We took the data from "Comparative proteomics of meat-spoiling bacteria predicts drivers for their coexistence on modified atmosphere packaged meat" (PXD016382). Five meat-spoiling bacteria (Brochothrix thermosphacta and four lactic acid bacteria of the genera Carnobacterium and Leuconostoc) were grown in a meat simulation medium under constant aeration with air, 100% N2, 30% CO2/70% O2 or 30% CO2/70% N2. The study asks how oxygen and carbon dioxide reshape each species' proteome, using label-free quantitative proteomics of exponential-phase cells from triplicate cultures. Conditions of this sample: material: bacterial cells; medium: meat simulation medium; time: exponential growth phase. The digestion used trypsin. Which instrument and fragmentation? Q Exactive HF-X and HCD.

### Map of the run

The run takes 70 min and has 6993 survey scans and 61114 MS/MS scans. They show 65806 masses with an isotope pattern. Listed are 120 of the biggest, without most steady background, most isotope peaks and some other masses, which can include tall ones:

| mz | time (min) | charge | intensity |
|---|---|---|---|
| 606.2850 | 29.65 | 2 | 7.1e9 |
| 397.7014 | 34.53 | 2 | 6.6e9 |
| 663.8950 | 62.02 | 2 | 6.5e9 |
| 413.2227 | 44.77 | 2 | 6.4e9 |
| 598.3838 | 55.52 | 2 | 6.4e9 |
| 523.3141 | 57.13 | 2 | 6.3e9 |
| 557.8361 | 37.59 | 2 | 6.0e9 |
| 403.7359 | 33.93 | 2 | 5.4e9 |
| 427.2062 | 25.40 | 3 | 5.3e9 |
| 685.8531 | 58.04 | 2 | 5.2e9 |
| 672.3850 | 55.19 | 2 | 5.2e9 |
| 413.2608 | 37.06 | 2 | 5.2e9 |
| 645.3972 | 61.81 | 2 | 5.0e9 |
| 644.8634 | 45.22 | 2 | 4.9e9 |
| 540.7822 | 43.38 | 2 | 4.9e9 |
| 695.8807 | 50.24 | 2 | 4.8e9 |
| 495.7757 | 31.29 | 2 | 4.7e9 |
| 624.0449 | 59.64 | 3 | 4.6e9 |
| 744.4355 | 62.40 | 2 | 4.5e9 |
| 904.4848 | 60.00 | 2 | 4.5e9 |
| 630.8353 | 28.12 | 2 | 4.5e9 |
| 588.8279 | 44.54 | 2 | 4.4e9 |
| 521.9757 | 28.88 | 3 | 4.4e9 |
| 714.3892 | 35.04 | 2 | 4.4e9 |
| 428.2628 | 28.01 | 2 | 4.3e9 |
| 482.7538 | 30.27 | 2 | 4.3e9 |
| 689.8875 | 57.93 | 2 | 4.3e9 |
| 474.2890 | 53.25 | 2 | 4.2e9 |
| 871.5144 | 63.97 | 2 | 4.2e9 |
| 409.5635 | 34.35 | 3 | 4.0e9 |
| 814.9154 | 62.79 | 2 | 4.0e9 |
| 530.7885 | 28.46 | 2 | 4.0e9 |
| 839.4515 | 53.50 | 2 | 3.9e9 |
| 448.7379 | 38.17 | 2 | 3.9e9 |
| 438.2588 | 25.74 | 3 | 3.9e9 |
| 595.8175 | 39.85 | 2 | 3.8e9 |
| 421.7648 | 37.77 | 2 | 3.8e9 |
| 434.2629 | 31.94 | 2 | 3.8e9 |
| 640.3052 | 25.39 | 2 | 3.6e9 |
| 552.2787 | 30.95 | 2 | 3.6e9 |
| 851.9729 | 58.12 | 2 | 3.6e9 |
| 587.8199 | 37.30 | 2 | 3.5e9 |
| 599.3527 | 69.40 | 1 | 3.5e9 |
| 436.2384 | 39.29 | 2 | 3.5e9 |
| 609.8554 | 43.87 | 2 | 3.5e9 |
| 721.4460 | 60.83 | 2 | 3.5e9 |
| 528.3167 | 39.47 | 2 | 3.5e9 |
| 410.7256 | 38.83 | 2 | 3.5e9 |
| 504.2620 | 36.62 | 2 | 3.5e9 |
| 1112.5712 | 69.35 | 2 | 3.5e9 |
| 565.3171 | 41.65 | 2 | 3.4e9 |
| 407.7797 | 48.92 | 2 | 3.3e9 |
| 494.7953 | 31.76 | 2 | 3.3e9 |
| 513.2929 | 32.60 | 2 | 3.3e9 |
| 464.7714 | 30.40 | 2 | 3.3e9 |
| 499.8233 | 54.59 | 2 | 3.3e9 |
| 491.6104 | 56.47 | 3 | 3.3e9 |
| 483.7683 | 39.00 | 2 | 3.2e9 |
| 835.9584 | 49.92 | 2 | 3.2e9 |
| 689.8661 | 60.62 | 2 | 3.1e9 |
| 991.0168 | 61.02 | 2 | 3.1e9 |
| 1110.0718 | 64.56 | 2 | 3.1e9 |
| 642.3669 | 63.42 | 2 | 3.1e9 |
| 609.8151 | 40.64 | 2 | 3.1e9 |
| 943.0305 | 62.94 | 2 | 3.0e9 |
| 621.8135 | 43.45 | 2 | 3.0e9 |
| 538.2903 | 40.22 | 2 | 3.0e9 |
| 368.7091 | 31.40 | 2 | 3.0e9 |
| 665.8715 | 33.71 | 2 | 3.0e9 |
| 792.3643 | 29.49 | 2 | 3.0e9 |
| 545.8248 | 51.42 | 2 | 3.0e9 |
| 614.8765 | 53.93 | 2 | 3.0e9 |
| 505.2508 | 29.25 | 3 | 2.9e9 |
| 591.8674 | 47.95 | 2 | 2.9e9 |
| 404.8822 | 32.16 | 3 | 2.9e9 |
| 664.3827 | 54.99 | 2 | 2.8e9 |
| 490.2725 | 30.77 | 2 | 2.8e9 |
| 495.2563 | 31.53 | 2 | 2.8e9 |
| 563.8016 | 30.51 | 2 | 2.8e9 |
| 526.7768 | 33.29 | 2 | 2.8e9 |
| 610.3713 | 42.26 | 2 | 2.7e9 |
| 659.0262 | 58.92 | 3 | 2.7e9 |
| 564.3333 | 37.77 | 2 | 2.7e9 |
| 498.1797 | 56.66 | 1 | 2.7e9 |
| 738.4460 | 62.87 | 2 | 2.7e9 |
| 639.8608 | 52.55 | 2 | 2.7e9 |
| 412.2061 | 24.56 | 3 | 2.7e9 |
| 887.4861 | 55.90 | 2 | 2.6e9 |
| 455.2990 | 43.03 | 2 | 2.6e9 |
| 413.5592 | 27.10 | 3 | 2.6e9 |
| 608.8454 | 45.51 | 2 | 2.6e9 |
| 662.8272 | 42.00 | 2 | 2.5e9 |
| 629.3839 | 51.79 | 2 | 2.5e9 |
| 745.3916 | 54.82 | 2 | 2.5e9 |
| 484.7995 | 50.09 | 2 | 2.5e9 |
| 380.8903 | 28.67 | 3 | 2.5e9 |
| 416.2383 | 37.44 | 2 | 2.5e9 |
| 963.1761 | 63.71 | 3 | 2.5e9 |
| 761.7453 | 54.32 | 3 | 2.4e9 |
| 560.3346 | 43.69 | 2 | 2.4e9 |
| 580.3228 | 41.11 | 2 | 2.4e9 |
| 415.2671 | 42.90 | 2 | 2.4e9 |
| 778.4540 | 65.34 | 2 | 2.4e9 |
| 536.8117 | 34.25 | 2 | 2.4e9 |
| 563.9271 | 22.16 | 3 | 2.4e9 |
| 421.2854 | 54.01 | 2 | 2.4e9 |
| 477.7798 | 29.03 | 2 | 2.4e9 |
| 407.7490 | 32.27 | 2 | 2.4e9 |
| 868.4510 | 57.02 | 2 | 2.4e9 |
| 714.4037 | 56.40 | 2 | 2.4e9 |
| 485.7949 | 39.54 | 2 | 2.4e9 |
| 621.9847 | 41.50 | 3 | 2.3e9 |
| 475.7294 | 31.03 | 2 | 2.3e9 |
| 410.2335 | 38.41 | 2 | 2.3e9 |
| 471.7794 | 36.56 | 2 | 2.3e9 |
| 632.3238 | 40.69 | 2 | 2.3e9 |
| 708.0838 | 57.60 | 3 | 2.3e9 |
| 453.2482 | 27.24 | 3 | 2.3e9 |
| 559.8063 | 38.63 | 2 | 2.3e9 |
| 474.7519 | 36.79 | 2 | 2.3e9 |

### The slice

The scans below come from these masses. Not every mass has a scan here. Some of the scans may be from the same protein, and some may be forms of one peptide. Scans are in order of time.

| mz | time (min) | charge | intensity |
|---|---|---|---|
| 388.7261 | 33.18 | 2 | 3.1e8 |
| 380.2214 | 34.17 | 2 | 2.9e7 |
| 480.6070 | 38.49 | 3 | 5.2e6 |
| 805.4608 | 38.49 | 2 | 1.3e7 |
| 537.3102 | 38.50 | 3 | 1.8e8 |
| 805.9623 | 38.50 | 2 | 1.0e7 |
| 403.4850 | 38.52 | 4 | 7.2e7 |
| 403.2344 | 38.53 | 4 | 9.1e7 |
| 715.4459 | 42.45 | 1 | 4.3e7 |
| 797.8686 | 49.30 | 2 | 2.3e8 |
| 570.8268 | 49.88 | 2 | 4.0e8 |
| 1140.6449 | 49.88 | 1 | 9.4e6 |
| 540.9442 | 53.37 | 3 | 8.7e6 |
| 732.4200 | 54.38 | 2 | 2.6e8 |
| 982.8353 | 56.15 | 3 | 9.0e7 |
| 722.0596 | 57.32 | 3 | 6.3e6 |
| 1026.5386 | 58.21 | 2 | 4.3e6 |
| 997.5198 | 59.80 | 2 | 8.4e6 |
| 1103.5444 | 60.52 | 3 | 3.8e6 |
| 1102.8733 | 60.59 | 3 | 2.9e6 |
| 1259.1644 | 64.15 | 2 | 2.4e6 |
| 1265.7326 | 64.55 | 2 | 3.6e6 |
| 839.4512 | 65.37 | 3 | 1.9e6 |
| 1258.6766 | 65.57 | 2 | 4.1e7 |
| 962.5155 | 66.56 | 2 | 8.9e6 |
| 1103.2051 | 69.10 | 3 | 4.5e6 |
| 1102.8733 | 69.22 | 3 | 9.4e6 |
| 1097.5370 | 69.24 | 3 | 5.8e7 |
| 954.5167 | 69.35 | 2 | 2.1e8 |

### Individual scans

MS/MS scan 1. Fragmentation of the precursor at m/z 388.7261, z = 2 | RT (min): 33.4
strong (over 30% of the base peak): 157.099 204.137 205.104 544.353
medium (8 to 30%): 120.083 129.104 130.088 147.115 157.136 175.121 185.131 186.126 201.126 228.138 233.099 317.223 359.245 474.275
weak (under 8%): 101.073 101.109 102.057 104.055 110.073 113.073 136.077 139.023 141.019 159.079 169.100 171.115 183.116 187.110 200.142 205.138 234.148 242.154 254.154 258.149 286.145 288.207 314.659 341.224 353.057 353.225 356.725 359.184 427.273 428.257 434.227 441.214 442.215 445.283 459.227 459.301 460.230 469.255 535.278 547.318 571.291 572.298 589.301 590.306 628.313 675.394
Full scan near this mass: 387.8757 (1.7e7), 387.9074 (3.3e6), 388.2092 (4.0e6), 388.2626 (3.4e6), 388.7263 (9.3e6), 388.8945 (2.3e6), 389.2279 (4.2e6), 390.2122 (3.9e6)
Best match: TMVQIGK, probability 0.99
Source protein: Pyrimidine-nucleoside phosphorylase (deoA, A0A7Z8D0T5)
Ions assigned: Imm-Q at 101.073; Imm-K at 101.109; Imm-M at 104.055; y1-H2O at 129.104; y1-NH3 at 130.088; y1 at 147.115; IG internal at 171.115; y2-H2O at 186.126; y2-NH3 at 187.110; VQ-CO internal at 200.142; y2 at 204.137; a2 at 205.104; y2 isotope at 205.138; VQ internal at 228.138; b2 at 233.099; QI internal at 242.154; y3 at 317.223; VQI internal at 341.224; y4-H2O at 427.273; y4-NH3 at 428.257; b4-H2O at 442.215; y4 at 445.283; b4 at 460.230; y5 at 544.353; y6 at 675.394
Likely interfering peptide: KNESLDDALR, 3+, precursor 387.54. Ions: y1 at 175.121; y2 at 288.207; y3 at 359.245; b4 at 459.227; y4 at 474.275; y5 at 589.301

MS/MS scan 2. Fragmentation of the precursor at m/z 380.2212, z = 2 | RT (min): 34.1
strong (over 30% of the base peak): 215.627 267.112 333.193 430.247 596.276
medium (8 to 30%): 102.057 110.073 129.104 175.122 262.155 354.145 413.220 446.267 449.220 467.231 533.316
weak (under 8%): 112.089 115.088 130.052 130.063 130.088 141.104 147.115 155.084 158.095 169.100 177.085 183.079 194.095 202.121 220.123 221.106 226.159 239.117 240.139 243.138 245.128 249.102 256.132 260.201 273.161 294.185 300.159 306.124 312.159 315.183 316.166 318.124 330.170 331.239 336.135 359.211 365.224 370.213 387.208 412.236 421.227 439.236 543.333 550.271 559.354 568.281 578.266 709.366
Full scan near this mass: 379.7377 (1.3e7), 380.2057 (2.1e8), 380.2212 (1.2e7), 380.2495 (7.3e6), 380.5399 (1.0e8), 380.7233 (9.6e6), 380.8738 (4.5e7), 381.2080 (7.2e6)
Best match: EAIDALK, probability 0.90
Source protein: Pyrimidine-nucleoside phosphorylase (deoA, A0A7Z8D0T5)
Ions assigned: a1 at 102.057; y1-H2O at 129.104; y1-NH3 at 130.088; y1 at 147.115; b2-H2O at 183.079; y2 at 260.201; y3 at 331.239; y4 at 446.267; y5 at 559.354

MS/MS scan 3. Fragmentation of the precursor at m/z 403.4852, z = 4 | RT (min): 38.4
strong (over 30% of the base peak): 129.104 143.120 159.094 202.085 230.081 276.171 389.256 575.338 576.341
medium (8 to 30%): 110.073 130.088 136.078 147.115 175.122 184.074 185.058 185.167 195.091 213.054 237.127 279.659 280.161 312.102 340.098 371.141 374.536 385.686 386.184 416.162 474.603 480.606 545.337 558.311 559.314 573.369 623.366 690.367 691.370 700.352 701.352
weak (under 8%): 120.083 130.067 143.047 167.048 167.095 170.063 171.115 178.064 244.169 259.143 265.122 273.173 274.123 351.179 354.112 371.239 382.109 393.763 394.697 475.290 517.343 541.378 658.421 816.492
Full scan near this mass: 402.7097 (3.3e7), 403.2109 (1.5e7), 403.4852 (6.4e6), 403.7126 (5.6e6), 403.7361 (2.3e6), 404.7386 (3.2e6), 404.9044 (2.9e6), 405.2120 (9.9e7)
Best match: GLGHTGGTIDKLEAIK with an M+1 precursor, probability 0.70
Source protein: Pyrimidine-nucleoside phosphorylase (deoA, A0A7Z8D0T5), if the peptide is right
Ions assigned: Imm-H at 110.073; y1-H2O at 129.104; y1-NH3 at 130.088; a2 at 143.120; y1 at 147.115; b2 at 171.115; y14 3+ at 480.606; y5 at 573.369; y12 2+ at 623.366; y7 at 816.492

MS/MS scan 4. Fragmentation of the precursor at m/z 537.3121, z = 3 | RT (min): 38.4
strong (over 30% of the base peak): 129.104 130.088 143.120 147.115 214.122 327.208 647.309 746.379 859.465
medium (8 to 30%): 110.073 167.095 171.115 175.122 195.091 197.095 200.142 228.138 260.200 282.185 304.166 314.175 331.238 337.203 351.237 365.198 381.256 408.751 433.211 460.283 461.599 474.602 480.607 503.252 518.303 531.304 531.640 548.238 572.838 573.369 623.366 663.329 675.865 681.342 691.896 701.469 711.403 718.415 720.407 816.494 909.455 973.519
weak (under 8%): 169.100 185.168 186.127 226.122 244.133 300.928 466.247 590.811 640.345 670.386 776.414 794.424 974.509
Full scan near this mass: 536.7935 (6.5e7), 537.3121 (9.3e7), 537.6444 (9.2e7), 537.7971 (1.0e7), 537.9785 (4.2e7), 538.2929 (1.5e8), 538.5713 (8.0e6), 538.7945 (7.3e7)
Best match: GLGHTGGTIDKLEAIK, probability 0.99
Source protein: Pyrimidine-nucleoside phosphorylase (deoA, A0A7Z8D0T5)
Ions assigned: Imm-H at 110.073; y1-H2O at 129.104; y1-NH3 at 130.088; a2 at 143.120; y1 at 147.115; b2 at 171.115; a3 at 200.142; b3 at 228.138; y2 at 260.200; LEA internal at 314.175; y3 at 331.238; a4 at 337.203; y6 2+ at 351.237; b4 at 365.198; y7 2+ at 408.751; y4 at 460.283; y13 3+ at 461.599; b5 at 466.247; y14 3+ at 480.607; y15 3+ at 518.303; p-H2O 3+ at 531.304; p-H2O 3+ isotope at 531.640; y11 2+ at 572.838; y5 at 573.369; y12 2+ at 623.366; b13 2+ at 640.345; b8-H2O at 663.329; b14 2+ at 675.865; b8 at 681.342; y13 2+ at 691.896; y6 at 701.469; y14-H2O 2+ at 711.403; y14 2+ at 720.407; b9-H2O at 776.414; b9 at 794.424; y7 at 816.494; b10 at 909.455
Likely interfering peptide: VNLVVDEER, 2+, precursor 536.79. Ions: y1 at 175.122; b2 at 214.122; y2 at 304.166; b3 at 327.208; y3 at 433.211; y4 at 548.238; y5 at 647.309; y6 at 746.379; y7 at 859.465

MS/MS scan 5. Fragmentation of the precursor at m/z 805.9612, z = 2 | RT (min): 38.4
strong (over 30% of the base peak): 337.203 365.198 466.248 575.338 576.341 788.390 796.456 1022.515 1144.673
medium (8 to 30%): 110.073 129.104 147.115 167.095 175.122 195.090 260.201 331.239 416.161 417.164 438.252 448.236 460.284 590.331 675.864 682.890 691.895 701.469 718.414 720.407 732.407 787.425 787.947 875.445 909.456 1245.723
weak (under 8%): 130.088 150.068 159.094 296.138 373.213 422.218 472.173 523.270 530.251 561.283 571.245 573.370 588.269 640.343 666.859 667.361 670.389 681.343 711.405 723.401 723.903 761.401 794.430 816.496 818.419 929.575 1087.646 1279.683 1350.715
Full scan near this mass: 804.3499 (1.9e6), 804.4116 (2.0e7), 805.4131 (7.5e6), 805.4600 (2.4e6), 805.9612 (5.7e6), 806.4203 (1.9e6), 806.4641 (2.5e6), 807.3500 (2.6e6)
Best match: GLGHTGGTIDKLEAIK with an M+1 precursor, probability 0.99
Source protein: Pyrimidine-nucleoside phosphorylase (deoA, A0A7Z8D0T5)
Ions assigned: Imm-H at 110.073; y1-H2O at 129.104; y1-NH3 at 130.088; y1 at 147.115; GH-CO internal at 167.095; GH internal at 195.090; y2 at 260.201; GHT internal at 296.138; y3 at 331.239; a4 at 337.203; b4 at 365.198; a5 at 438.252; b5-H2O at 448.236; y4 at 460.284; b5 at 466.248; b6 at 523.270; y5 at 573.370; b13 2+ at 640.343; b14-H2O 2+ at 666.859; b14-H2O 2+ isotope at 667.361; b14 2+ at 675.864; b8 at 681.343; y13-H2O 2+ at 682.890; y13 2+ at 691.895; y6 at 701.469; y14-H2O 2+ at 711.405; y14 2+ at 720.407; b15-H2O 2+ at 723.401; b15-H2O 2+ isotope at 723.903; b15 2+ at 732.407; b9 at 794.430; p-H2O 2+ at 796.456; y7 at 816.496; b10 at 909.456; y8 at 929.575; y10 at 1087.646; y11 at 1144.673; y12 at 1245.723; b13 at 1279.683; b14 at 1350.715

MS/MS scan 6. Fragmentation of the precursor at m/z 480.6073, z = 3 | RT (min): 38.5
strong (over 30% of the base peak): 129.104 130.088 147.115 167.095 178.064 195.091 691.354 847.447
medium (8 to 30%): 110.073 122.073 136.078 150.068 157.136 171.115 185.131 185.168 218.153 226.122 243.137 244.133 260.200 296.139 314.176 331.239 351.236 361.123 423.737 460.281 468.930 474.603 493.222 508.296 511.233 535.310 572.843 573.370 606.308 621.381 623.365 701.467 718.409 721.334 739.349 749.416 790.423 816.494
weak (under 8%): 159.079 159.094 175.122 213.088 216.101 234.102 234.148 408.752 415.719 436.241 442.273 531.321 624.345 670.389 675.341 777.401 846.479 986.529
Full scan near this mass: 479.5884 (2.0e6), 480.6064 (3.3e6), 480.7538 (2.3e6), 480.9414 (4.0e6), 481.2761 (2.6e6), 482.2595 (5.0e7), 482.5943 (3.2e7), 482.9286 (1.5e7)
Relative to scan 4, this peptide measures about 170.11 Da lighter. The two peak together, so the shorter may have broken off the longer in the ion source. Shared peaks include that scan's y4, y5, y6, y6 2+, y7, y7 2+, y11 2+ and y12 2+. Moved by the same mass: scan 4's b5 to 296.139 (b3 here), b8 to 511.233 (b6 here), b10 to 739.349 (b8 here).
Best match: GHTGGTIDKLEAIK, probability 0.99
Source protein: Pyrimidine-nucleoside phosphorylase (deoA, A0A7Z8D0T5)
Ions assigned: Imm-H at 110.073; y1-H2O at 129.104; y1-NH3 at 130.088; y1 at 147.115; AI-CO internal at 157.136; TG internal at 159.079; a2 at 167.095; AI internal at 185.131; b2 at 195.091; TGG internal at 216.101; LE internal at 243.137; DK internal at 244.133; y2 at 260.200; b3 at 296.139; LEA internal at 314.176; y3 at 331.239; y6 2+ at 351.236; y7 2+ at 408.752; y4-H2O at 442.273; y4 at 460.281; p-H2O 3+ at 474.603; b6-H2O at 493.222; b6 at 511.233; y11 2+ at 572.843; y5 at 573.370; b7-H2O at 606.308; y12 2+ at 623.365; y6 at 701.467; b8-H2O at 721.334; b8 at 739.349; y7 at 816.494

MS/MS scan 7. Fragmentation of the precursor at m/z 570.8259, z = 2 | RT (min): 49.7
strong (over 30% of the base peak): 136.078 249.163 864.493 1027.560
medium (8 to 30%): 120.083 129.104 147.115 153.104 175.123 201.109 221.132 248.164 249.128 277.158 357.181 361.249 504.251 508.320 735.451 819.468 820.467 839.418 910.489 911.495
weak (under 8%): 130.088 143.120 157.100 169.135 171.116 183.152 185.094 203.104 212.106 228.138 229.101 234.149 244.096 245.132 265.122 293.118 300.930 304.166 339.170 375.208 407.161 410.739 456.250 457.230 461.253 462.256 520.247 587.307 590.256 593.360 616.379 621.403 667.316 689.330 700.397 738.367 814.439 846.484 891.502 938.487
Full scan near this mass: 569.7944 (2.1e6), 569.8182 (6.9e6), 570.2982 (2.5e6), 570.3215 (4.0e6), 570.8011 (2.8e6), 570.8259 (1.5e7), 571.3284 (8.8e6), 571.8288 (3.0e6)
Best match: IYENIFITK, probability 0.99
Source protein: Pyrimidine-nucleoside phosphorylase (deoA, A0A7Z8D0T5)
Ions assigned: Imm-F at 120.083; y1-H2O at 129.104; y1-NH3 at 130.088; Imm-Y at 136.078; y1 at 147.115; NI internal at 228.138; EN internal at 244.096; y2 at 248.164; a2 at 249.163; YE-CO internal at 265.122; b2 at 277.158; YE internal at 293.118; ENI-H2O internal at 339.170; ENI internal at 357.181; y3 at 361.249; NIF internal at 375.208; YEN internal at 407.161; ENIF internal at 504.251; y4 at 508.320; b4 at 520.247; y5 at 621.403; y6 at 735.451; y7-H2O at 846.484; y7 at 864.493; y8 at 1027.560

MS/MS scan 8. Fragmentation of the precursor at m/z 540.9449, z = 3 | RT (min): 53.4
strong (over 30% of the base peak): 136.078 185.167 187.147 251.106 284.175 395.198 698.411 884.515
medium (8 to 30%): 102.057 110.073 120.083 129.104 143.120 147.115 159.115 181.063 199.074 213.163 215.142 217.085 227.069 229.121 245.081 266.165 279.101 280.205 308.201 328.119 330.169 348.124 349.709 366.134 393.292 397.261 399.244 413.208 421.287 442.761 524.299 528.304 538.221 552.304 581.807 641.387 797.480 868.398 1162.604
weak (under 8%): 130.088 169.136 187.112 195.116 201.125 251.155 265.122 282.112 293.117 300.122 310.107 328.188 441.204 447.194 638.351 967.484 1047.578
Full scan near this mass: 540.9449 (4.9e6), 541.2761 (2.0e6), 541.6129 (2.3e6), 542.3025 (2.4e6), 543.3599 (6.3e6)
Best match: EDTIDYSVGLMLHK, probability 0.99
Source protein: Pyrimidine-nucleoside phosphorylase (deoA, A0A7Z8D0T5)
Ions assigned: a1 at 102.057; Imm-H at 110.073; y1-H2O at 129.104; y1-NH3 at 130.088; Imm-Y at 136.078; y1 at 147.115; SV-CO internal at 159.115; SV internal at 187.112; TI-CO internal at 187.147; ID-CO internal at 201.125; TI internal at 215.142; a2 at 217.085; b2-H2O at 227.069; ID internal at 229.121; b2 at 245.081; YS internal at 251.106; LH internal at 251.155; y2-H2O at 266.165; DY internal at 279.101; y2 at 284.175; b3-H2O at 328.119; DTI internal at 330.169; DYS-H2O internal at 348.124; y6 2+ at 349.709; DYS internal at 366.134; y3 at 397.261; y7 2+ at 399.244; b4-H2O at 441.204; y8 2+ at 442.761; y9 2+ at 524.299; y4 at 528.304; y10 2+ at 581.807; y11 2+ at 638.351; y5 at 641.387; y6 at 698.411; y7 at 797.480; y8 at 884.515; y9 at 1047.578; y10 at 1162.604

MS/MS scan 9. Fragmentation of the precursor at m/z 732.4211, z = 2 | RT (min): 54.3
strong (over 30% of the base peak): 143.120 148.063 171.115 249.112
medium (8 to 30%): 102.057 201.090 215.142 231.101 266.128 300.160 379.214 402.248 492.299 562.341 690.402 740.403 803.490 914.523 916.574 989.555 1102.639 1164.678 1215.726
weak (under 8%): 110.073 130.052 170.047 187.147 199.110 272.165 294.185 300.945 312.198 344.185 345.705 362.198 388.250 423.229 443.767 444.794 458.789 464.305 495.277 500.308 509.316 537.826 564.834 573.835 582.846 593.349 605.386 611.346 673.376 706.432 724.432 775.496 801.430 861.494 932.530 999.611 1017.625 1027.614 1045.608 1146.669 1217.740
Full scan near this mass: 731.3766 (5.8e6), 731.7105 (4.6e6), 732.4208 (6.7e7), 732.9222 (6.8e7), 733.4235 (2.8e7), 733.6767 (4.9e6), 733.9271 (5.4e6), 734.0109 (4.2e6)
Best match: VAEPTLIHQIITE, probability 0.99
Source protein: Pyrimidine-nucleoside phosphorylase (deoA, A0A7Z8D0T5)
Ions assigned: Imm-E at 102.057; Imm-H at 110.073; y1-H2O at 130.052; a2 at 143.120; y1 at 148.063; b2 at 171.115; TL-CO internal at 187.147; PT internal at 199.110; AE internal at 201.090; TL internal at 215.142; y2-H2O at 231.101; y2 at 249.112; HQ internal at 266.128; a3 at 272.165; PTL-H2O internal at 294.185; b3 at 300.160; PTL internal at 312.198; y3-H2O at 344.185; y3 at 362.198; IHQ internal at 379.214; LIHQ internal at 492.299; b9 2+ at 495.277; PTLIH internal at 562.341; y10-H2O 2+ at 573.835; y10 2+ at 582.846; b6 at 611.346; PTLIHQ internal at 690.402; b7 at 724.432; y6 at 740.403; b8 at 861.494; b9 at 989.555; b10 at 1102.639; y10-H2O at 1146.669; y10 at 1164.678; b11 at 1215.726

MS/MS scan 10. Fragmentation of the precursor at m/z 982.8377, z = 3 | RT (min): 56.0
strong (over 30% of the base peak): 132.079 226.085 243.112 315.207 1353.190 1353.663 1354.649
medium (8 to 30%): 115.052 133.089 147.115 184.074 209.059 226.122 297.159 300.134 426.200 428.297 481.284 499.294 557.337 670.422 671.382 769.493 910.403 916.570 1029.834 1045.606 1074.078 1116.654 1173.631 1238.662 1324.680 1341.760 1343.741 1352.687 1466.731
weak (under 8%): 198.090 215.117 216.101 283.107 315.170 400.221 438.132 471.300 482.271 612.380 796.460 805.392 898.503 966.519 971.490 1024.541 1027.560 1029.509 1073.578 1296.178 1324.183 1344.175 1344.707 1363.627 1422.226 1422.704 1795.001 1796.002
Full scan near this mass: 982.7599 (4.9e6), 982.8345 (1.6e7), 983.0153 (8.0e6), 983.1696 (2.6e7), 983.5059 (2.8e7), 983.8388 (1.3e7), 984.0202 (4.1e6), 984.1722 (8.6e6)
Best match: NQGGDESIVDHPENLPQAEFVIELPAK, probability 0.90
Source protein: Pyrimidine-nucleoside phosphorylase (deoA, A0A7Z8D0T5)
Ions assigned: y1 at 147.115; a2 at 215.117; b2-NH3 at 226.085; b2 at 243.112; b3-NH3 at 283.107; PQA internal at 297.159; b3 at 300.134; y3 at 315.207; y4 at 428.297; y5 at 557.337; y6 at 670.422; y12 2+ at 671.382; y7 at 769.493; y8 at 916.570; y17 2+ at 966.519; y9 at 1045.606; y19 2+ at 1073.578; y19 2+ isotope at 1074.078; y10 at 1116.654; y21 2+ at 1173.631; y24 2+ at 1324.183; y24 2+ isotope at 1324.680; y12 at 1341.760; y25-NH3 2+ at 1344.175; y25 2+ at 1352.687; y25 2+ isotope at 1353.190; y16 at 1795.001; y16 isotope at 1796.002
Likely interfering peptide: ALSQVIPSEEDFPYTIR, 2+, precursor 983.02. Ions: b4 at 400.221; b5 at 499.294; b6 at 612.380; y12 at 1466.731

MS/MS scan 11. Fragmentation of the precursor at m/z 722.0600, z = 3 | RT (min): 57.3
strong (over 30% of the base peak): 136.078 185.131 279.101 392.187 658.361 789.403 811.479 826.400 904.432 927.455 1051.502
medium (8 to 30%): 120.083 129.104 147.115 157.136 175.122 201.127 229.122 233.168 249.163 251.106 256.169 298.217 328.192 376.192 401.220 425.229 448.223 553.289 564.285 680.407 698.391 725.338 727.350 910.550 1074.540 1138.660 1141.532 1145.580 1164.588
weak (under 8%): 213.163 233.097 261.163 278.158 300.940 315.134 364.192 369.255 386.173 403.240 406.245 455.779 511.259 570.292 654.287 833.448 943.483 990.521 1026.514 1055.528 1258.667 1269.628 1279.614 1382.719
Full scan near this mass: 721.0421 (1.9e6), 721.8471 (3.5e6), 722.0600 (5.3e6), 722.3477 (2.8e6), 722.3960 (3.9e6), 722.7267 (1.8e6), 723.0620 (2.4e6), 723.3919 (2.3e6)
Best match: KIAAGADAIVLDVTTGDGAFMK, probability 0.90
Source protein: Pyrimidine-nucleoside phosphorylase (deoA, A0A7Z8D0T5)
Ions assigned: Imm-F at 120.083; y1-H2O at 129.104; y1 at 147.115; y2 at 278.158; b9 2+ at 406.245; y3 at 425.229; b10 2+ at 455.779; y5 at 553.289; b8 at 698.391; y7 at 725.338; b9 at 811.479; b10 at 910.550; y10 at 1026.514; b12 at 1138.660; y11 at 1141.532
Likely interfering peptide: LALAFTVYYPER, 2+, precursor 721.90. Ions: y1 at 175.122; b2 at 185.131; b3 at 298.217; b4 at 369.255; y3 at 401.220; y4 at 564.285; y5 at 727.350; y8 at 1074.540; y9 at 1145.580; y10 at 1258.667

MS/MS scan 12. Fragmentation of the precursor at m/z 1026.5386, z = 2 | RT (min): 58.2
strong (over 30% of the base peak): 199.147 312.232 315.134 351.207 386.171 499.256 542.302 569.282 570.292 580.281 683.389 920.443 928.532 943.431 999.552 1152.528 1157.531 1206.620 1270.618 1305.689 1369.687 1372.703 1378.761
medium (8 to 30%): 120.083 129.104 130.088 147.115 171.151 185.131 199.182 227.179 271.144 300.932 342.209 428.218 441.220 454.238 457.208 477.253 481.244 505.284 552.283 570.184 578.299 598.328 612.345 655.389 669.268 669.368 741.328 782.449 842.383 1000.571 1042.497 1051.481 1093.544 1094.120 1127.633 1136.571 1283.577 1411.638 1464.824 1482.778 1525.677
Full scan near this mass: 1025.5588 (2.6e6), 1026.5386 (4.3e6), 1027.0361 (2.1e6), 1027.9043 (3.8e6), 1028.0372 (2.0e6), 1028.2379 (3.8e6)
Best match: IAAGADAIVLDVTTGDGAFM[+15.9949]K, probability 0.99
Source protein: Pyrimidine-nucleoside phosphorylase (deoA, A0A7Z8D0T5)
Ions assigned: Imm-F at 120.083; y1-H2O at 129.104; y1-NH3 at 130.088; y1 at 147.115; b2 at 185.131; AAGA internal at 271.144; AGAD internal at 315.134; y3 at 441.220; b6-H2O at 481.244; b6 at 499.256; y5-CH4SO at 505.284; a7 at 542.302; b7-H2O at 552.283; y5 at 569.282; b7 at 570.292; a8 at 655.389; b8 at 683.389; y7 at 741.328; b9 at 782.449; y8 at 842.383; y9 at 943.431; y10 at 1042.497; y11 at 1157.531; y12-CH4SO at 1206.620; y12 at 1270.618; y13-CH4SO at 1305.689; y13 at 1369.687; y14 at 1482.778

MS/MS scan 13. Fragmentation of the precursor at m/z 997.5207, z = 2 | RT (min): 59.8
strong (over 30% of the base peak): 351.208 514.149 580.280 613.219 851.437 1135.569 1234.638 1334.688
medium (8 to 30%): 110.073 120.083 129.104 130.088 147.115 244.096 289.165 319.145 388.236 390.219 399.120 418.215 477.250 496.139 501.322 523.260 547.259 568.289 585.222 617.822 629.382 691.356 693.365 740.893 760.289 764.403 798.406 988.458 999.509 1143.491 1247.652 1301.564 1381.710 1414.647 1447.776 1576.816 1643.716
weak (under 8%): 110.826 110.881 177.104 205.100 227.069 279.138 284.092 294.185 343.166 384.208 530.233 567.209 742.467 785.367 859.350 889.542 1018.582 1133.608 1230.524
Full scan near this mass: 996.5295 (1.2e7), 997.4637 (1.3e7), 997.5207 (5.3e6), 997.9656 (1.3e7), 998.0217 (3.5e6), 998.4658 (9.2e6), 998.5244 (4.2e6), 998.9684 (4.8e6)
Best match: GFNVEISNDEFIQLVNR, probability 0.99
Source protein: Pyrimidine-nucleoside phosphorylase (deoA, A0A7Z8D0T5)
Ions assigned: Imm-F at 120.083; a2 at 177.104; b2 at 205.100; y2 at 289.165; b3 at 319.145; NVE internal at 343.166; y3 at 388.236; a4 at 390.219; b4 at 418.215; y4 at 501.322; b5-NH3 at 530.233; b5 at 547.259; y5 at 629.382; y6 at 742.467; y7 at 889.542; y8 at 1018.582; y9 at 1133.608; y10 at 1247.652; y11 at 1334.688; y12 at 1447.776; y13 at 1576.816

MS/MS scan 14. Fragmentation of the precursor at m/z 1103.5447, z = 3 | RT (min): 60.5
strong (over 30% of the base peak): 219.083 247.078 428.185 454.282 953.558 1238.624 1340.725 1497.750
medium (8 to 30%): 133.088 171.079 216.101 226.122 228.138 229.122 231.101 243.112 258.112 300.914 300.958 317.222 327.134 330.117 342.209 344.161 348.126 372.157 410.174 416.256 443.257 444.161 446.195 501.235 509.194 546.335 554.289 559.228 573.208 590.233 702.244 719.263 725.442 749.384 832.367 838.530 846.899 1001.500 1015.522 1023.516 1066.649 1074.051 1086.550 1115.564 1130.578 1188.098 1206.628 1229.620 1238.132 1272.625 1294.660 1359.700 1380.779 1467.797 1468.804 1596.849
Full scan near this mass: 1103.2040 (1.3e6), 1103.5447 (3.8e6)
Best match: DMTNQEITDLTM[+15.9949]AMVESGEQIDLSAIHGIK with an M+2 precursor, probability 0.45 / DMTNQEITDLTMAM[+15.9949]VESGEQIDLSAIHGIK with an M+2 precursor, probability 0.45
Source protein: Pyrimidine-nucleoside phosphorylase (deoA, A0A7Z8D0T5)
Ions assigned for the leading candidate: a2 at 219.083; b2 at 247.078; y3 at 317.222; b3-H2O at 330.117; IDL internal at 342.209; TNQ internal at 344.161; b3 at 348.126; NQE internal at 372.157; ITDL internal at 443.257; b4-H2O at 444.161; y4 at 454.282; b5-NH3 at 573.208; b5 at 590.233; b6-NH3 at 702.244; b6 at 719.263; y7 at 725.442; b7 at 832.367; y8 at 838.530; y9 at 953.558; y10 at 1066.649; y23-NH3 2+ at 1229.620; y23 2+ at 1238.132; y23 2+ isotope at 1238.624; y24 2+ at 1294.660; y13 at 1380.779; y14 at 1467.797; y14 isotope at 1468.804; y15 at 1596.849

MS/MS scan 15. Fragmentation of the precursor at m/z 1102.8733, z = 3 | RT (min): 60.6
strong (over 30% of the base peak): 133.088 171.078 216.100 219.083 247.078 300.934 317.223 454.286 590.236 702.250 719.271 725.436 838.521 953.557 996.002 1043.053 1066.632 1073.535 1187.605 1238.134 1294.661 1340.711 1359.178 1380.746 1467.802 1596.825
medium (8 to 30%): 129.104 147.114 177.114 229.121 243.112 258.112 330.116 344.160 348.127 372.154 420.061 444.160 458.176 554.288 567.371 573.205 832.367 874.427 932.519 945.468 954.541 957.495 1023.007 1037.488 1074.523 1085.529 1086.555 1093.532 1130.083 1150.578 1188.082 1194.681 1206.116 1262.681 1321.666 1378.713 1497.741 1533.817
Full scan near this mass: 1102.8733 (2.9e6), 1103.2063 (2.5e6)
Best match: DMTNQEITDLTMAM[+15.9949]VESGEQIDLSAIHGIK, probability 0.85 / DMTNQEITDLTM[+15.9949]AMVESGEQIDLSAIHGIK, probability 0.10
Source protein: Pyrimidine-nucleoside phosphorylase (deoA, A0A7Z8D0T5)
Ions assigned for the leading candidate: y1-H2O at 129.104; y1 at 147.114; TN internal at 216.100; a2 at 219.083; DL internal at 229.121; NQ internal at 243.112; b2 at 247.078; QE internal at 258.112; y3 at 317.223; b3-H2O at 330.116; TNQ internal at 344.160; b3 at 348.127; NQE internal at 372.154; b4-H2O at 444.160; y4 at 454.286; y5 at 567.371; b5-NH3 at 573.205; b5 at 590.236; b6-NH3 at 702.250; b6 at 719.271; y7 at 725.436; b7 at 832.367; y8 at 838.521; y9 at 953.557; y18 2+ at 957.495; y19 2+ at 1023.007; y10 at 1066.632; y20 2+ at 1073.535; y21 2+ at 1130.083; y22 2+ at 1187.605; y11 at 1194.681; y23-CH4SO 2+ at 1206.116; y23 2+ at 1238.134; y24 2+ at 1294.661; y25 2+ at 1359.178; y13 at 1380.746; y14 at 1467.802; y15 at 1596.825

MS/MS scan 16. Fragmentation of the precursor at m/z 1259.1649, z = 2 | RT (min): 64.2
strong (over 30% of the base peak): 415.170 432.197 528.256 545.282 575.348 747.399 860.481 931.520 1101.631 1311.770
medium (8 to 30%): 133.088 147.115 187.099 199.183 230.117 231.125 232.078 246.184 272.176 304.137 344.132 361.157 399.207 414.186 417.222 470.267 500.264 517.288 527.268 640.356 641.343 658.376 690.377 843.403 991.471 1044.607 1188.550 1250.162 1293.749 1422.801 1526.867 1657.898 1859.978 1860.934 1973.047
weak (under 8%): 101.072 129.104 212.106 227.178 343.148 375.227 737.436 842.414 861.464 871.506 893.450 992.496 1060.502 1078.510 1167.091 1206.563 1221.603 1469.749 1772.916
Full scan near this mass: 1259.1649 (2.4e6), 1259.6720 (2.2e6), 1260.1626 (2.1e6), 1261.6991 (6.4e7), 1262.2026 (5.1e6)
Best match: QTMAIISDMSQPLGLAIGN[+0.9840]SLEVK, probability 0.99
Source protein: Pyrimidine-nucleoside phosphorylase (deoA, A0A7Z8D0T5)
Ions assigned: a1 at 101.072; y1-H2O at 129.104; y1 at 147.115; II-CO internal at 199.183; b2-H2O at 212.106; II internal at 227.178; b2 at 230.117; y2 at 246.184; TMA internal at 304.137; b3-H2O at 343.148; b3-NH3 at 344.132; b3 at 361.157; y3 at 375.227; b4-H2O at 414.186; b4-NH3 at 415.170; TMAI internal at 417.222; b4 at 432.197; a5 at 517.288; b5-H2O at 527.268; b5-NH3 at 528.256; b5 at 545.282; y5 at 575.348; b6-H2O at 640.356; b6-NH3 at 641.343; b6 at 658.376; y6 at 690.377; y7 at 747.399; b8-H2O at 842.414; b8-NH3 at 843.403; y8 at 860.481; y9 at 931.520; b9 at 991.471; y10 at 1044.607; b10-H2O at 1060.502; b10 at 1078.510; y11 at 1101.631; b11-H2O at 1188.550; b11 at 1206.563; p-H2O 2+ at 1250.162; y13-H2O at 1293.749; y13 at 1311.770; y14-NH3 at 1422.801; y15 at 1526.867; y16 at 1657.898; y17 at 1772.916; y18 at 1859.978; y19 at 1973.047

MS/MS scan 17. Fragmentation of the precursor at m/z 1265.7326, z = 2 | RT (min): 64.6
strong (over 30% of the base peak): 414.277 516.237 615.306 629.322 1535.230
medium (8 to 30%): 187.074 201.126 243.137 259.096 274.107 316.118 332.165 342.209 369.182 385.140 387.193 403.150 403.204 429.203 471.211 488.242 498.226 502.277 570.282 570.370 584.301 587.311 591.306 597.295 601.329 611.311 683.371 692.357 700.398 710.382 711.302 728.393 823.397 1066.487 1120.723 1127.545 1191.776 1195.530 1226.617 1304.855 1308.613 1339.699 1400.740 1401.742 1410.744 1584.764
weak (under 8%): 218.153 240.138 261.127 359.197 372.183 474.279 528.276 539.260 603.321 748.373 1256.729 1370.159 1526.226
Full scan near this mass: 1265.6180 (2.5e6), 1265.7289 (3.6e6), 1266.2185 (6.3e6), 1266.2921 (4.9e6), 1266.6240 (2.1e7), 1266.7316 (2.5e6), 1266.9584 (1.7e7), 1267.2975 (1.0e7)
Best match: HSTGGVGDTTTLVLAPLVAAVGVPVAK, probability 0.75 / HSTGGVGDTTTIVLAPLVAAVGVPVAK, probability 0.15
Source protein: Pyrimidine-nucleoside phosphorylase (deoA, A0A7Z8D0T5)
Ions assigned for the leading candidate: y2-NH3 at 201.126; y2 at 218.153; y4 at 414.277; b6 at 539.260; y6 at 570.370; y12 at 1120.723; b12 at 1127.545; y13 at 1191.776; b13 at 1226.617; p-H2O 2+ at 1256.729; y14 at 1304.855; b14 at 1339.699; b15 at 1410.744

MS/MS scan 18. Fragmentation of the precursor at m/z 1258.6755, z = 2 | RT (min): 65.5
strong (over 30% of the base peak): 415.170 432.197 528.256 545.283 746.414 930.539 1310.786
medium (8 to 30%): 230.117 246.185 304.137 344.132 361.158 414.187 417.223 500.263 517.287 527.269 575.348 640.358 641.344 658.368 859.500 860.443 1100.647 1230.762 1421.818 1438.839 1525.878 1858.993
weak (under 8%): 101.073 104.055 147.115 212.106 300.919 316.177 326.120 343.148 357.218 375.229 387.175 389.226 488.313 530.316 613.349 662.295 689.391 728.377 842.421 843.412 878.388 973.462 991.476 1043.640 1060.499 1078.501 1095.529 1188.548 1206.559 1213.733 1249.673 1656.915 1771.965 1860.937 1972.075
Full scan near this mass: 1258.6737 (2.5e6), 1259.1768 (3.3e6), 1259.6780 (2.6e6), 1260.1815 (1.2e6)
Against scan 16, this peptide measures about 0.98 Da lighter. Shared peaks include scan 16's b6, b9, b10, b11, y1, y2, y3 and y5. Shifted by that mass: scan 16's y6 to 689.391, y7 to 746.414, y8 to 859.500, y9 to 930.539, y11 to 1100.647.
Best match: QTMAIISDMSQPLGLAIGNSLEVK, probability 0.99
Source protein: Pyrimidine-nucleoside phosphorylase (deoA, A0A7Z8D0T5)
Ions assigned: a1 at 101.073; Imm-M at 104.055; y1 at 147.115; b2-H2O at 212.106; b2 at 230.117; y2 at 246.185; TMA internal at 304.137; b3-H2O at 343.148; b3-NH3 at 344.132; y3-H2O at 357.218; b3 at 361.158; y3 at 375.229; b4-H2O at 414.187; b4-NH3 at 415.170; TMAI internal at 417.223; b4 at 432.197; y4 at 488.313; a5 at 517.287; b5-H2O at 527.269; b5-NH3 at 528.256; b5 at 545.283; y5 at 575.348; b6-H2O at 640.358; b6-NH3 at 641.344; b6 at 658.368; y6 at 689.391; b7-NH3 at 728.377; y7 at 746.414; b8-H2O at 842.421; y8 at 859.500; y9 at 930.539; b9-H2O at 973.462; b9 at 991.476; b10-H2O at 1060.499; b10 at 1078.501; y11 at 1100.647; b11-H2O at 1188.548; b11 at 1206.559; y12 at 1213.733; p-H2O 2+ at 1249.673; y13 at 1310.786; y14-NH3 at 1421.818; y14 at 1438.839; y15 at 1525.878; y16 at 1656.915; y17 at 1771.965; y18 at 1858.993; y19 at 1972.075

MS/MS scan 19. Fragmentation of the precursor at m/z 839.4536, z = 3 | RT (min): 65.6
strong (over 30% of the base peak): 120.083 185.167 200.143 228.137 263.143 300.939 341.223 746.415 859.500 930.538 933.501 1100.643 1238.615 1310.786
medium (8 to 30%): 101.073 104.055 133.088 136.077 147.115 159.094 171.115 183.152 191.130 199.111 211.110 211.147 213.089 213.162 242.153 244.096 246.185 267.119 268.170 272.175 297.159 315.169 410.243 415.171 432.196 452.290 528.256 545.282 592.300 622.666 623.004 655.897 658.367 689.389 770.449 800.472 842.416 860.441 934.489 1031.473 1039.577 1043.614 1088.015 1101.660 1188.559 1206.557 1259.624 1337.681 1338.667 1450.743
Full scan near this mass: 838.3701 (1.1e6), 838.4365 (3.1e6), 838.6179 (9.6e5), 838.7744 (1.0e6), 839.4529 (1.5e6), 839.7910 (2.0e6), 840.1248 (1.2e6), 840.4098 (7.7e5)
Same neutral mass as scan 18, at another charge and at about the same time. The peaks in common include that scan's y1, y2, y6, y7, y8, y9, y11 and y13.
Best match: QTMAIISDMSQPLGLAIGNSLEVK, probability 0.99
Source protein: Pyrimidine-nucleoside phosphorylase (deoA, A0A7Z8D0T5)
Ions assigned: a1 at 101.073; Imm-M at 104.055; y1 at 147.115; b2-NH3 at 213.089; GLA internal at 242.153; y2 at 246.185; PLG internal at 268.170; NSL-H2O internal at 297.159; NSL internal at 315.169; b4-NH3 at 415.171; b4 at 432.196; PLGLA internal at 452.290; b5-NH3 at 528.256; b5 at 545.282; y13 2+ at 655.897; b6 at 658.367; y6 at 689.389; y7 at 746.415; b8-H2O at 842.416; y8 at 859.500; y9 at 930.538; y10 at 1043.614; y11 at 1100.643; b11-H2O at 1188.559; b11 at 1206.557; y13 at 1310.786

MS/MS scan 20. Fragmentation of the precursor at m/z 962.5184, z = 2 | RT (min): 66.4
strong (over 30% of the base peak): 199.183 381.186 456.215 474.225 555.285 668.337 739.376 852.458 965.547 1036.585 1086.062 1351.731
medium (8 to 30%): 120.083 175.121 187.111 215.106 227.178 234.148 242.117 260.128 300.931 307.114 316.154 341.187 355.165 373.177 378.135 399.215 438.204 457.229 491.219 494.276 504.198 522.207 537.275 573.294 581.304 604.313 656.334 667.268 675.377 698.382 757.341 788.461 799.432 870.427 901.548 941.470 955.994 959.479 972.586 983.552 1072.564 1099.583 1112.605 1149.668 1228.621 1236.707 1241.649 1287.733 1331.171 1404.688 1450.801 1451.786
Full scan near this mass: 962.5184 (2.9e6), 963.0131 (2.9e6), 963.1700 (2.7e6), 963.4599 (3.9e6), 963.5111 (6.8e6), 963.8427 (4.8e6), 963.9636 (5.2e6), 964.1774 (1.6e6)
Best match: DVTGTVDSIALIASSIM[+15.9949]SK, probability 0.99
Source protein: Pyrimidine-nucleoside phosphorylase (deoA, A0A7Z8D0T5)
Ions assigned: a2 at 187.111; LI-CO internal at 199.183; b2 at 215.106; LI internal at 227.178; y2 at 234.148; TGT-H2O internal at 242.117; TGT internal at 260.128; b3 at 316.154; b4-H2O at 355.165; b4 at 373.177; y3 at 381.186; b5-H2O at 456.215; b5 at 474.225; y4 at 494.276; b6-H2O at 555.285; b6 at 573.294; y5 at 581.304; y6 at 668.337; y7-CH4SO at 675.377; y7 at 739.376; b8-H2O at 757.341; y8-CH4SO at 788.461; y8 at 852.458; b9-H2O at 870.427; y9-CH4SO at 901.548; b10-H2O at 941.470; b10 at 959.479; y9 at 965.547; y10-CH4SO at 972.586; y10 at 1036.585; b11 at 1072.564; y11 at 1149.668; y12 at 1236.707; y13-CH4SO at 1287.733; y13 at 1351.731; y14 at 1450.801

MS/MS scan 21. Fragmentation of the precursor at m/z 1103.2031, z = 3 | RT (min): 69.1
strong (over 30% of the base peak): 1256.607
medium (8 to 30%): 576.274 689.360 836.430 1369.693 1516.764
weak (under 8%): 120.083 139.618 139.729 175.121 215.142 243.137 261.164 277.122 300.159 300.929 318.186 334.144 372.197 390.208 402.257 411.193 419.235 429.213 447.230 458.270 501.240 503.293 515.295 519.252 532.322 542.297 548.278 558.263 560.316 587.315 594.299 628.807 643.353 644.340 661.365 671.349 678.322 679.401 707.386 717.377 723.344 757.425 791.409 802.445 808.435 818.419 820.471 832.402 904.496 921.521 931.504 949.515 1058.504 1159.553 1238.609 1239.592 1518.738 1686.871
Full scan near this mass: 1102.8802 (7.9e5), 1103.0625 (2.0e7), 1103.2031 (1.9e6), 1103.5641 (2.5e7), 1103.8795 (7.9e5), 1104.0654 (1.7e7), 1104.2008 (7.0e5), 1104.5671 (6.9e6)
Best match: no confident match

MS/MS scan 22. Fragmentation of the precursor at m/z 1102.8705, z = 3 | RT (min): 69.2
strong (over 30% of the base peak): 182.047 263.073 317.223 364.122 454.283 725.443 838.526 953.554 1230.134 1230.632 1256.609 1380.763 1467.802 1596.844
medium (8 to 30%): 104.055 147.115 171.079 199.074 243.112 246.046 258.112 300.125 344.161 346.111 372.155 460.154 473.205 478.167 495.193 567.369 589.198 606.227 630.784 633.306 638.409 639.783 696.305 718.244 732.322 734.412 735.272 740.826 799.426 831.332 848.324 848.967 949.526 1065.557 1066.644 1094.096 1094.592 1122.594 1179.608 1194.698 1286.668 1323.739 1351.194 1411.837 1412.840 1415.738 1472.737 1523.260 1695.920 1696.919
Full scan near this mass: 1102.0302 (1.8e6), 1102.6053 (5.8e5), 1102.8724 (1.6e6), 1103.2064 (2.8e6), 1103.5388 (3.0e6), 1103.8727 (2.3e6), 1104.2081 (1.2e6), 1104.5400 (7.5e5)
The same precursor as scan 15, but 9 min later. A modification may sit on another residue here, which would move the fragments between the two sites. The peaks in common include scan 15's y7, y8, y9, y10, y11, y13, y14 and y15.
Best match: DM[+15.9949]TNQEITDLTMAMVESGEQIDLSAIHGIK, probability 0.99
Source protein: Pyrimidine-nucleoside phosphorylase (deoA, A0A7Z8D0T5)
Ions assigned: Imm-M at 104.055; y1 at 147.115; b2-CH4SO at 199.074; NQ internal at 243.112; QE internal at 258.112; b2 at 263.073; b3-CH4SO at 300.125; y3 at 317.223; TNQ internal at 344.161; b3-H2O at 346.111; b3 at 364.122; NQE internal at 372.155; y4 at 454.283; b4-H2O at 460.154; TNQE internal at 473.205; b4 at 478.167; y5 at 567.369; b5-NH3 at 589.198; b5 at 606.227; y6 at 638.409; b6-NH3 at 718.244; y7 at 725.443; b6 at 735.272; b7-NH3 at 831.332; y8 at 838.526; y9 at 953.554; y10 at 1066.644; y22 2+ at 1179.608; y11 at 1194.698; y23 2+ at 1230.134; y23 2+ isotope at 1230.632; y24 2+ at 1286.668; y12 at 1323.739; y25 2+ at 1351.194; y13 at 1380.763; y14 at 1467.802; y15 at 1596.844; y16 at 1695.920; y16 isotope at 1696.919

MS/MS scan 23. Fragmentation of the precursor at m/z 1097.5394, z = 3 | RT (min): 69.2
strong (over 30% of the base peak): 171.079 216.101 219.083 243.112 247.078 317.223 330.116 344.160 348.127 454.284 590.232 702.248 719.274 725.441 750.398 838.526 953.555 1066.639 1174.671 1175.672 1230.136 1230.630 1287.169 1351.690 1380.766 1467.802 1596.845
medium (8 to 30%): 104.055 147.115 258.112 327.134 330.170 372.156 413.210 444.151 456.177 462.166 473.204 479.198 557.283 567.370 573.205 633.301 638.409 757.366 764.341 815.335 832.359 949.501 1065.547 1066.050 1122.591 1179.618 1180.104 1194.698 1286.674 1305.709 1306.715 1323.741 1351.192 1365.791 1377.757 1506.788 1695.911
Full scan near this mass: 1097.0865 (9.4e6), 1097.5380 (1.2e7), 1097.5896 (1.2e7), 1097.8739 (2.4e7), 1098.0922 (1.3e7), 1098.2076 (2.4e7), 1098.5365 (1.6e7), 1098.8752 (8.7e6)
Compared with scan 22, this peptide measures about 15.99 Da lighter. Recurring here: that scan's y12, y13, y14, y15, y16, y23 2+, y24 2+ and y25 2+. Shifted by that mass: that scan's b2 to 247.078, b3 to 348.127, b4 to 462.166, b5 to 590.232, b6 to 719.274.
Best match: DMTNQEITDLTMAMVESGEQIDLSAIHGIK, probability 0.99
Source protein: Pyrimidine-nucleoside phosphorylase (deoA, A0A7Z8D0T5)
Ions assigned: Imm-M at 104.055; y1 at 147.115; TN internal at 216.101; a2 at 219.083; NQ internal at 243.112; b2 at 247.078; QE internal at 258.112; y3 at 317.223; b3-H2O at 330.116; ITD internal at 330.170; TNQ internal at 344.160; b3 at 348.127; NQE internal at 372.156; y4 at 454.284; b4 at 462.166; TNQE internal at 473.204; y5 at 567.370; b5-NH3 at 573.205; b5 at 590.232; y6 at 638.409; b6-NH3 at 702.248; b6 at 719.274; y7 at 725.441; b7-NH3 at 815.335; b7 at 832.359; y8 at 838.526; y18 2+ at 949.501; y9 at 953.555; y20 2+ at 1065.547; y20 2+ isotope at 1066.050; y10 at 1066.639; y11 at 1194.698; y23 2+ at 1230.136; y23 2+ isotope at 1230.630; y24 2+ at 1286.674; y24 2+ isotope at 1287.169; y12-NH3 at 1306.715; y12 at 1323.741; y25 2+ at 1351.192; y25 2+ isotope at 1351.690; y13 at 1380.766; y14 at 1467.802; y15 at 1596.845; y16 at 1695.911

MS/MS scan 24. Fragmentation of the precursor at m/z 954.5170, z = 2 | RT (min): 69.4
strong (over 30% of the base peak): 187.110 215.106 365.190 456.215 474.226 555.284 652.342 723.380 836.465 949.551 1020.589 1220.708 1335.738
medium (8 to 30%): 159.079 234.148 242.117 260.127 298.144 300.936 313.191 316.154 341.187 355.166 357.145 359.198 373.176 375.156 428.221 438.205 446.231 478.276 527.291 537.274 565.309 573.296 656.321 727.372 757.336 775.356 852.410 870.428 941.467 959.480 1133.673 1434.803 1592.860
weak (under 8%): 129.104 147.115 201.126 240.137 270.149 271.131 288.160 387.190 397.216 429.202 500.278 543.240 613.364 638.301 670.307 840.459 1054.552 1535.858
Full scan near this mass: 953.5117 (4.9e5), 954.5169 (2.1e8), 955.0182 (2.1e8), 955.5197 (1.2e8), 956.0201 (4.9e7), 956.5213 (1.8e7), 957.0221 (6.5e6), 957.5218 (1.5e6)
Relative to scan 20, the neutral mass is about 16.00 Da lighter. The peaks in common include scan 20's b2, b3, b4, b5, b6, b10 and y2. Shifted by that mass: scan 20's y3 to 365.190, y4 to 478.276, y5 to 565.309, y6 to 652.342, y7 to 723.380.
Best match: DVTGTVDSIALIASSIMSK, probability 0.99
Source protein: Pyrimidine-nucleoside phosphorylase (deoA, A0A7Z8D0T5)
Ions assigned: y1-H2O at 129.104; y1 at 147.115; TG internal at 159.079; a2 at 187.110; VT internal at 201.126; b2 at 215.106; y2 at 234.148; TGT-H2O internal at 242.117; TGT internal at 260.127; a3 at 288.160; b3-H2O at 298.144; b3 at 316.154; b4-H2O at 355.166; VTGT internal at 359.198; y3 at 365.190; b4 at 373.176; DSIA internal at 387.190; a5 at 446.231; b5-H2O at 456.215; b5 at 474.226; y4 at 478.276; b6-H2O at 555.284; y5 at 565.309; b6 at 573.296; y6 at 652.342; b7-H2O at 670.307; y7 at 723.380; b8 at 775.356; y8 at 836.465; b9-H2O at 870.428; b10-H2O at 941.467; y9 at 949.551; b10 at 959.480; y10 at 1020.589; b11-H2O at 1054.552; y11 at 1133.673; y12 at 1220.708; y13 at 1335.738; y14 at 1434.803; y15 at 1535.858

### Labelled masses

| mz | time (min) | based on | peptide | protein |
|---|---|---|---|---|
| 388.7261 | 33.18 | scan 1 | TMVQIGK | deoA |
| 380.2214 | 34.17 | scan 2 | EAIDALK | deoA |
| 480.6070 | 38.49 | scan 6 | GHTGGTIDKLEAIK | deoA |
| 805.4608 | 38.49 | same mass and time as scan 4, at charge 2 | GLGHTGGTIDKLEAIK | deoA |
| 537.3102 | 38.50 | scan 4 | GLGHTGGTIDKLEAIK | deoA |
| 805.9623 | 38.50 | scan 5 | GLGHTGGTIDKLEAIK with an M+1 precursor | deoA |
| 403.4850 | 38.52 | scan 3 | GLGHTGGTIDKLEAIK with an M+1 precursor (uncertain) | deoA, if the peptide is right |
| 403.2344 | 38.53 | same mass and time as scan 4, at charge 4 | GLGHTGGTIDKLEAIK | deoA |
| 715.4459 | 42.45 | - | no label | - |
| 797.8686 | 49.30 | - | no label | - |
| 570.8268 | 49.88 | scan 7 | IYENIFITK | deoA |
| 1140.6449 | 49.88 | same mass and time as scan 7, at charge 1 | IYENIFITK | deoA |
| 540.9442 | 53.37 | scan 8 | EDTIDYSVGLMLHK | deoA |
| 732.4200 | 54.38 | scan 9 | VAEPTLIHQIITE | deoA |
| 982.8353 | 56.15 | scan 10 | NQGGDESIVDHPENLPQAEFVIELPAK | deoA |
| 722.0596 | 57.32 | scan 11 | KIAAGADAIVLDVTTGDGAFMK | deoA |
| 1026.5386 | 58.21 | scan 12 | IAAGADAIVLDVTTGDGAFM[+15.9949]K | deoA |
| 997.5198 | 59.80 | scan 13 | GFNVEISNDEFIQLVNR | deoA |
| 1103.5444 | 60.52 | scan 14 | DMTNQEITDLTM[+15.9949]AMVESGEQIDLSAIHGIK with an M+2 precursor (site uncertain) | deoA |
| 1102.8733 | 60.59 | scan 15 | DMTNQEITDLTMAM[+15.9949]VESGEQIDLSAIHGIK (site uncertain) | deoA |
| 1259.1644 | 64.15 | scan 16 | QTMAIISDMSQPLGLAIGN[+0.9840]SLEVK | deoA |
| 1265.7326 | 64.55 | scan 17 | HSTGGVGDTTTLVLAPLVAAVGVPVAK (I or L uncertain) | deoA |
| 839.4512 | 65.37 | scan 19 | QTMAIISDMSQPLGLAIGNSLEVK | deoA |
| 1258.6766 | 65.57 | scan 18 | QTMAIISDMSQPLGLAIGNSLEVK | deoA |
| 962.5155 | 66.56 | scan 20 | DVTGTVDSIALIASSIM[+15.9949]SK | deoA |
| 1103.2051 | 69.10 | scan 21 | no label | - |
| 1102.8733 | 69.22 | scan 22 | DM[+15.9949]TNQEITDLTMAMVESGEQIDLSAIHGIK | deoA |
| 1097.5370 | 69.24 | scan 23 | DMTNQEITDLTMAMVESGEQIDLSAIHGIK | deoA |
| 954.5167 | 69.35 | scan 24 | DVTGTVDSIALIASSIMSK | deoA |

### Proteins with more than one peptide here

- Scans 1, 2, 4, 5, 6, 7, 8, 9, 10, 11, 12, 13, 14, 15, 16, 17, 18, 19, 20, 22, 23 and 24: 15 peptides of Pyrimidine-nucleoside phosphorylase (deoA, A0A7Z8D0T5). These scans cover residues 49-78, 82-108, 113-145, 169-209, 220-226, 231-261, 315-341, 369-382, 411-419 and 422-434 of its 434 residues. Scan 3 may belong here too.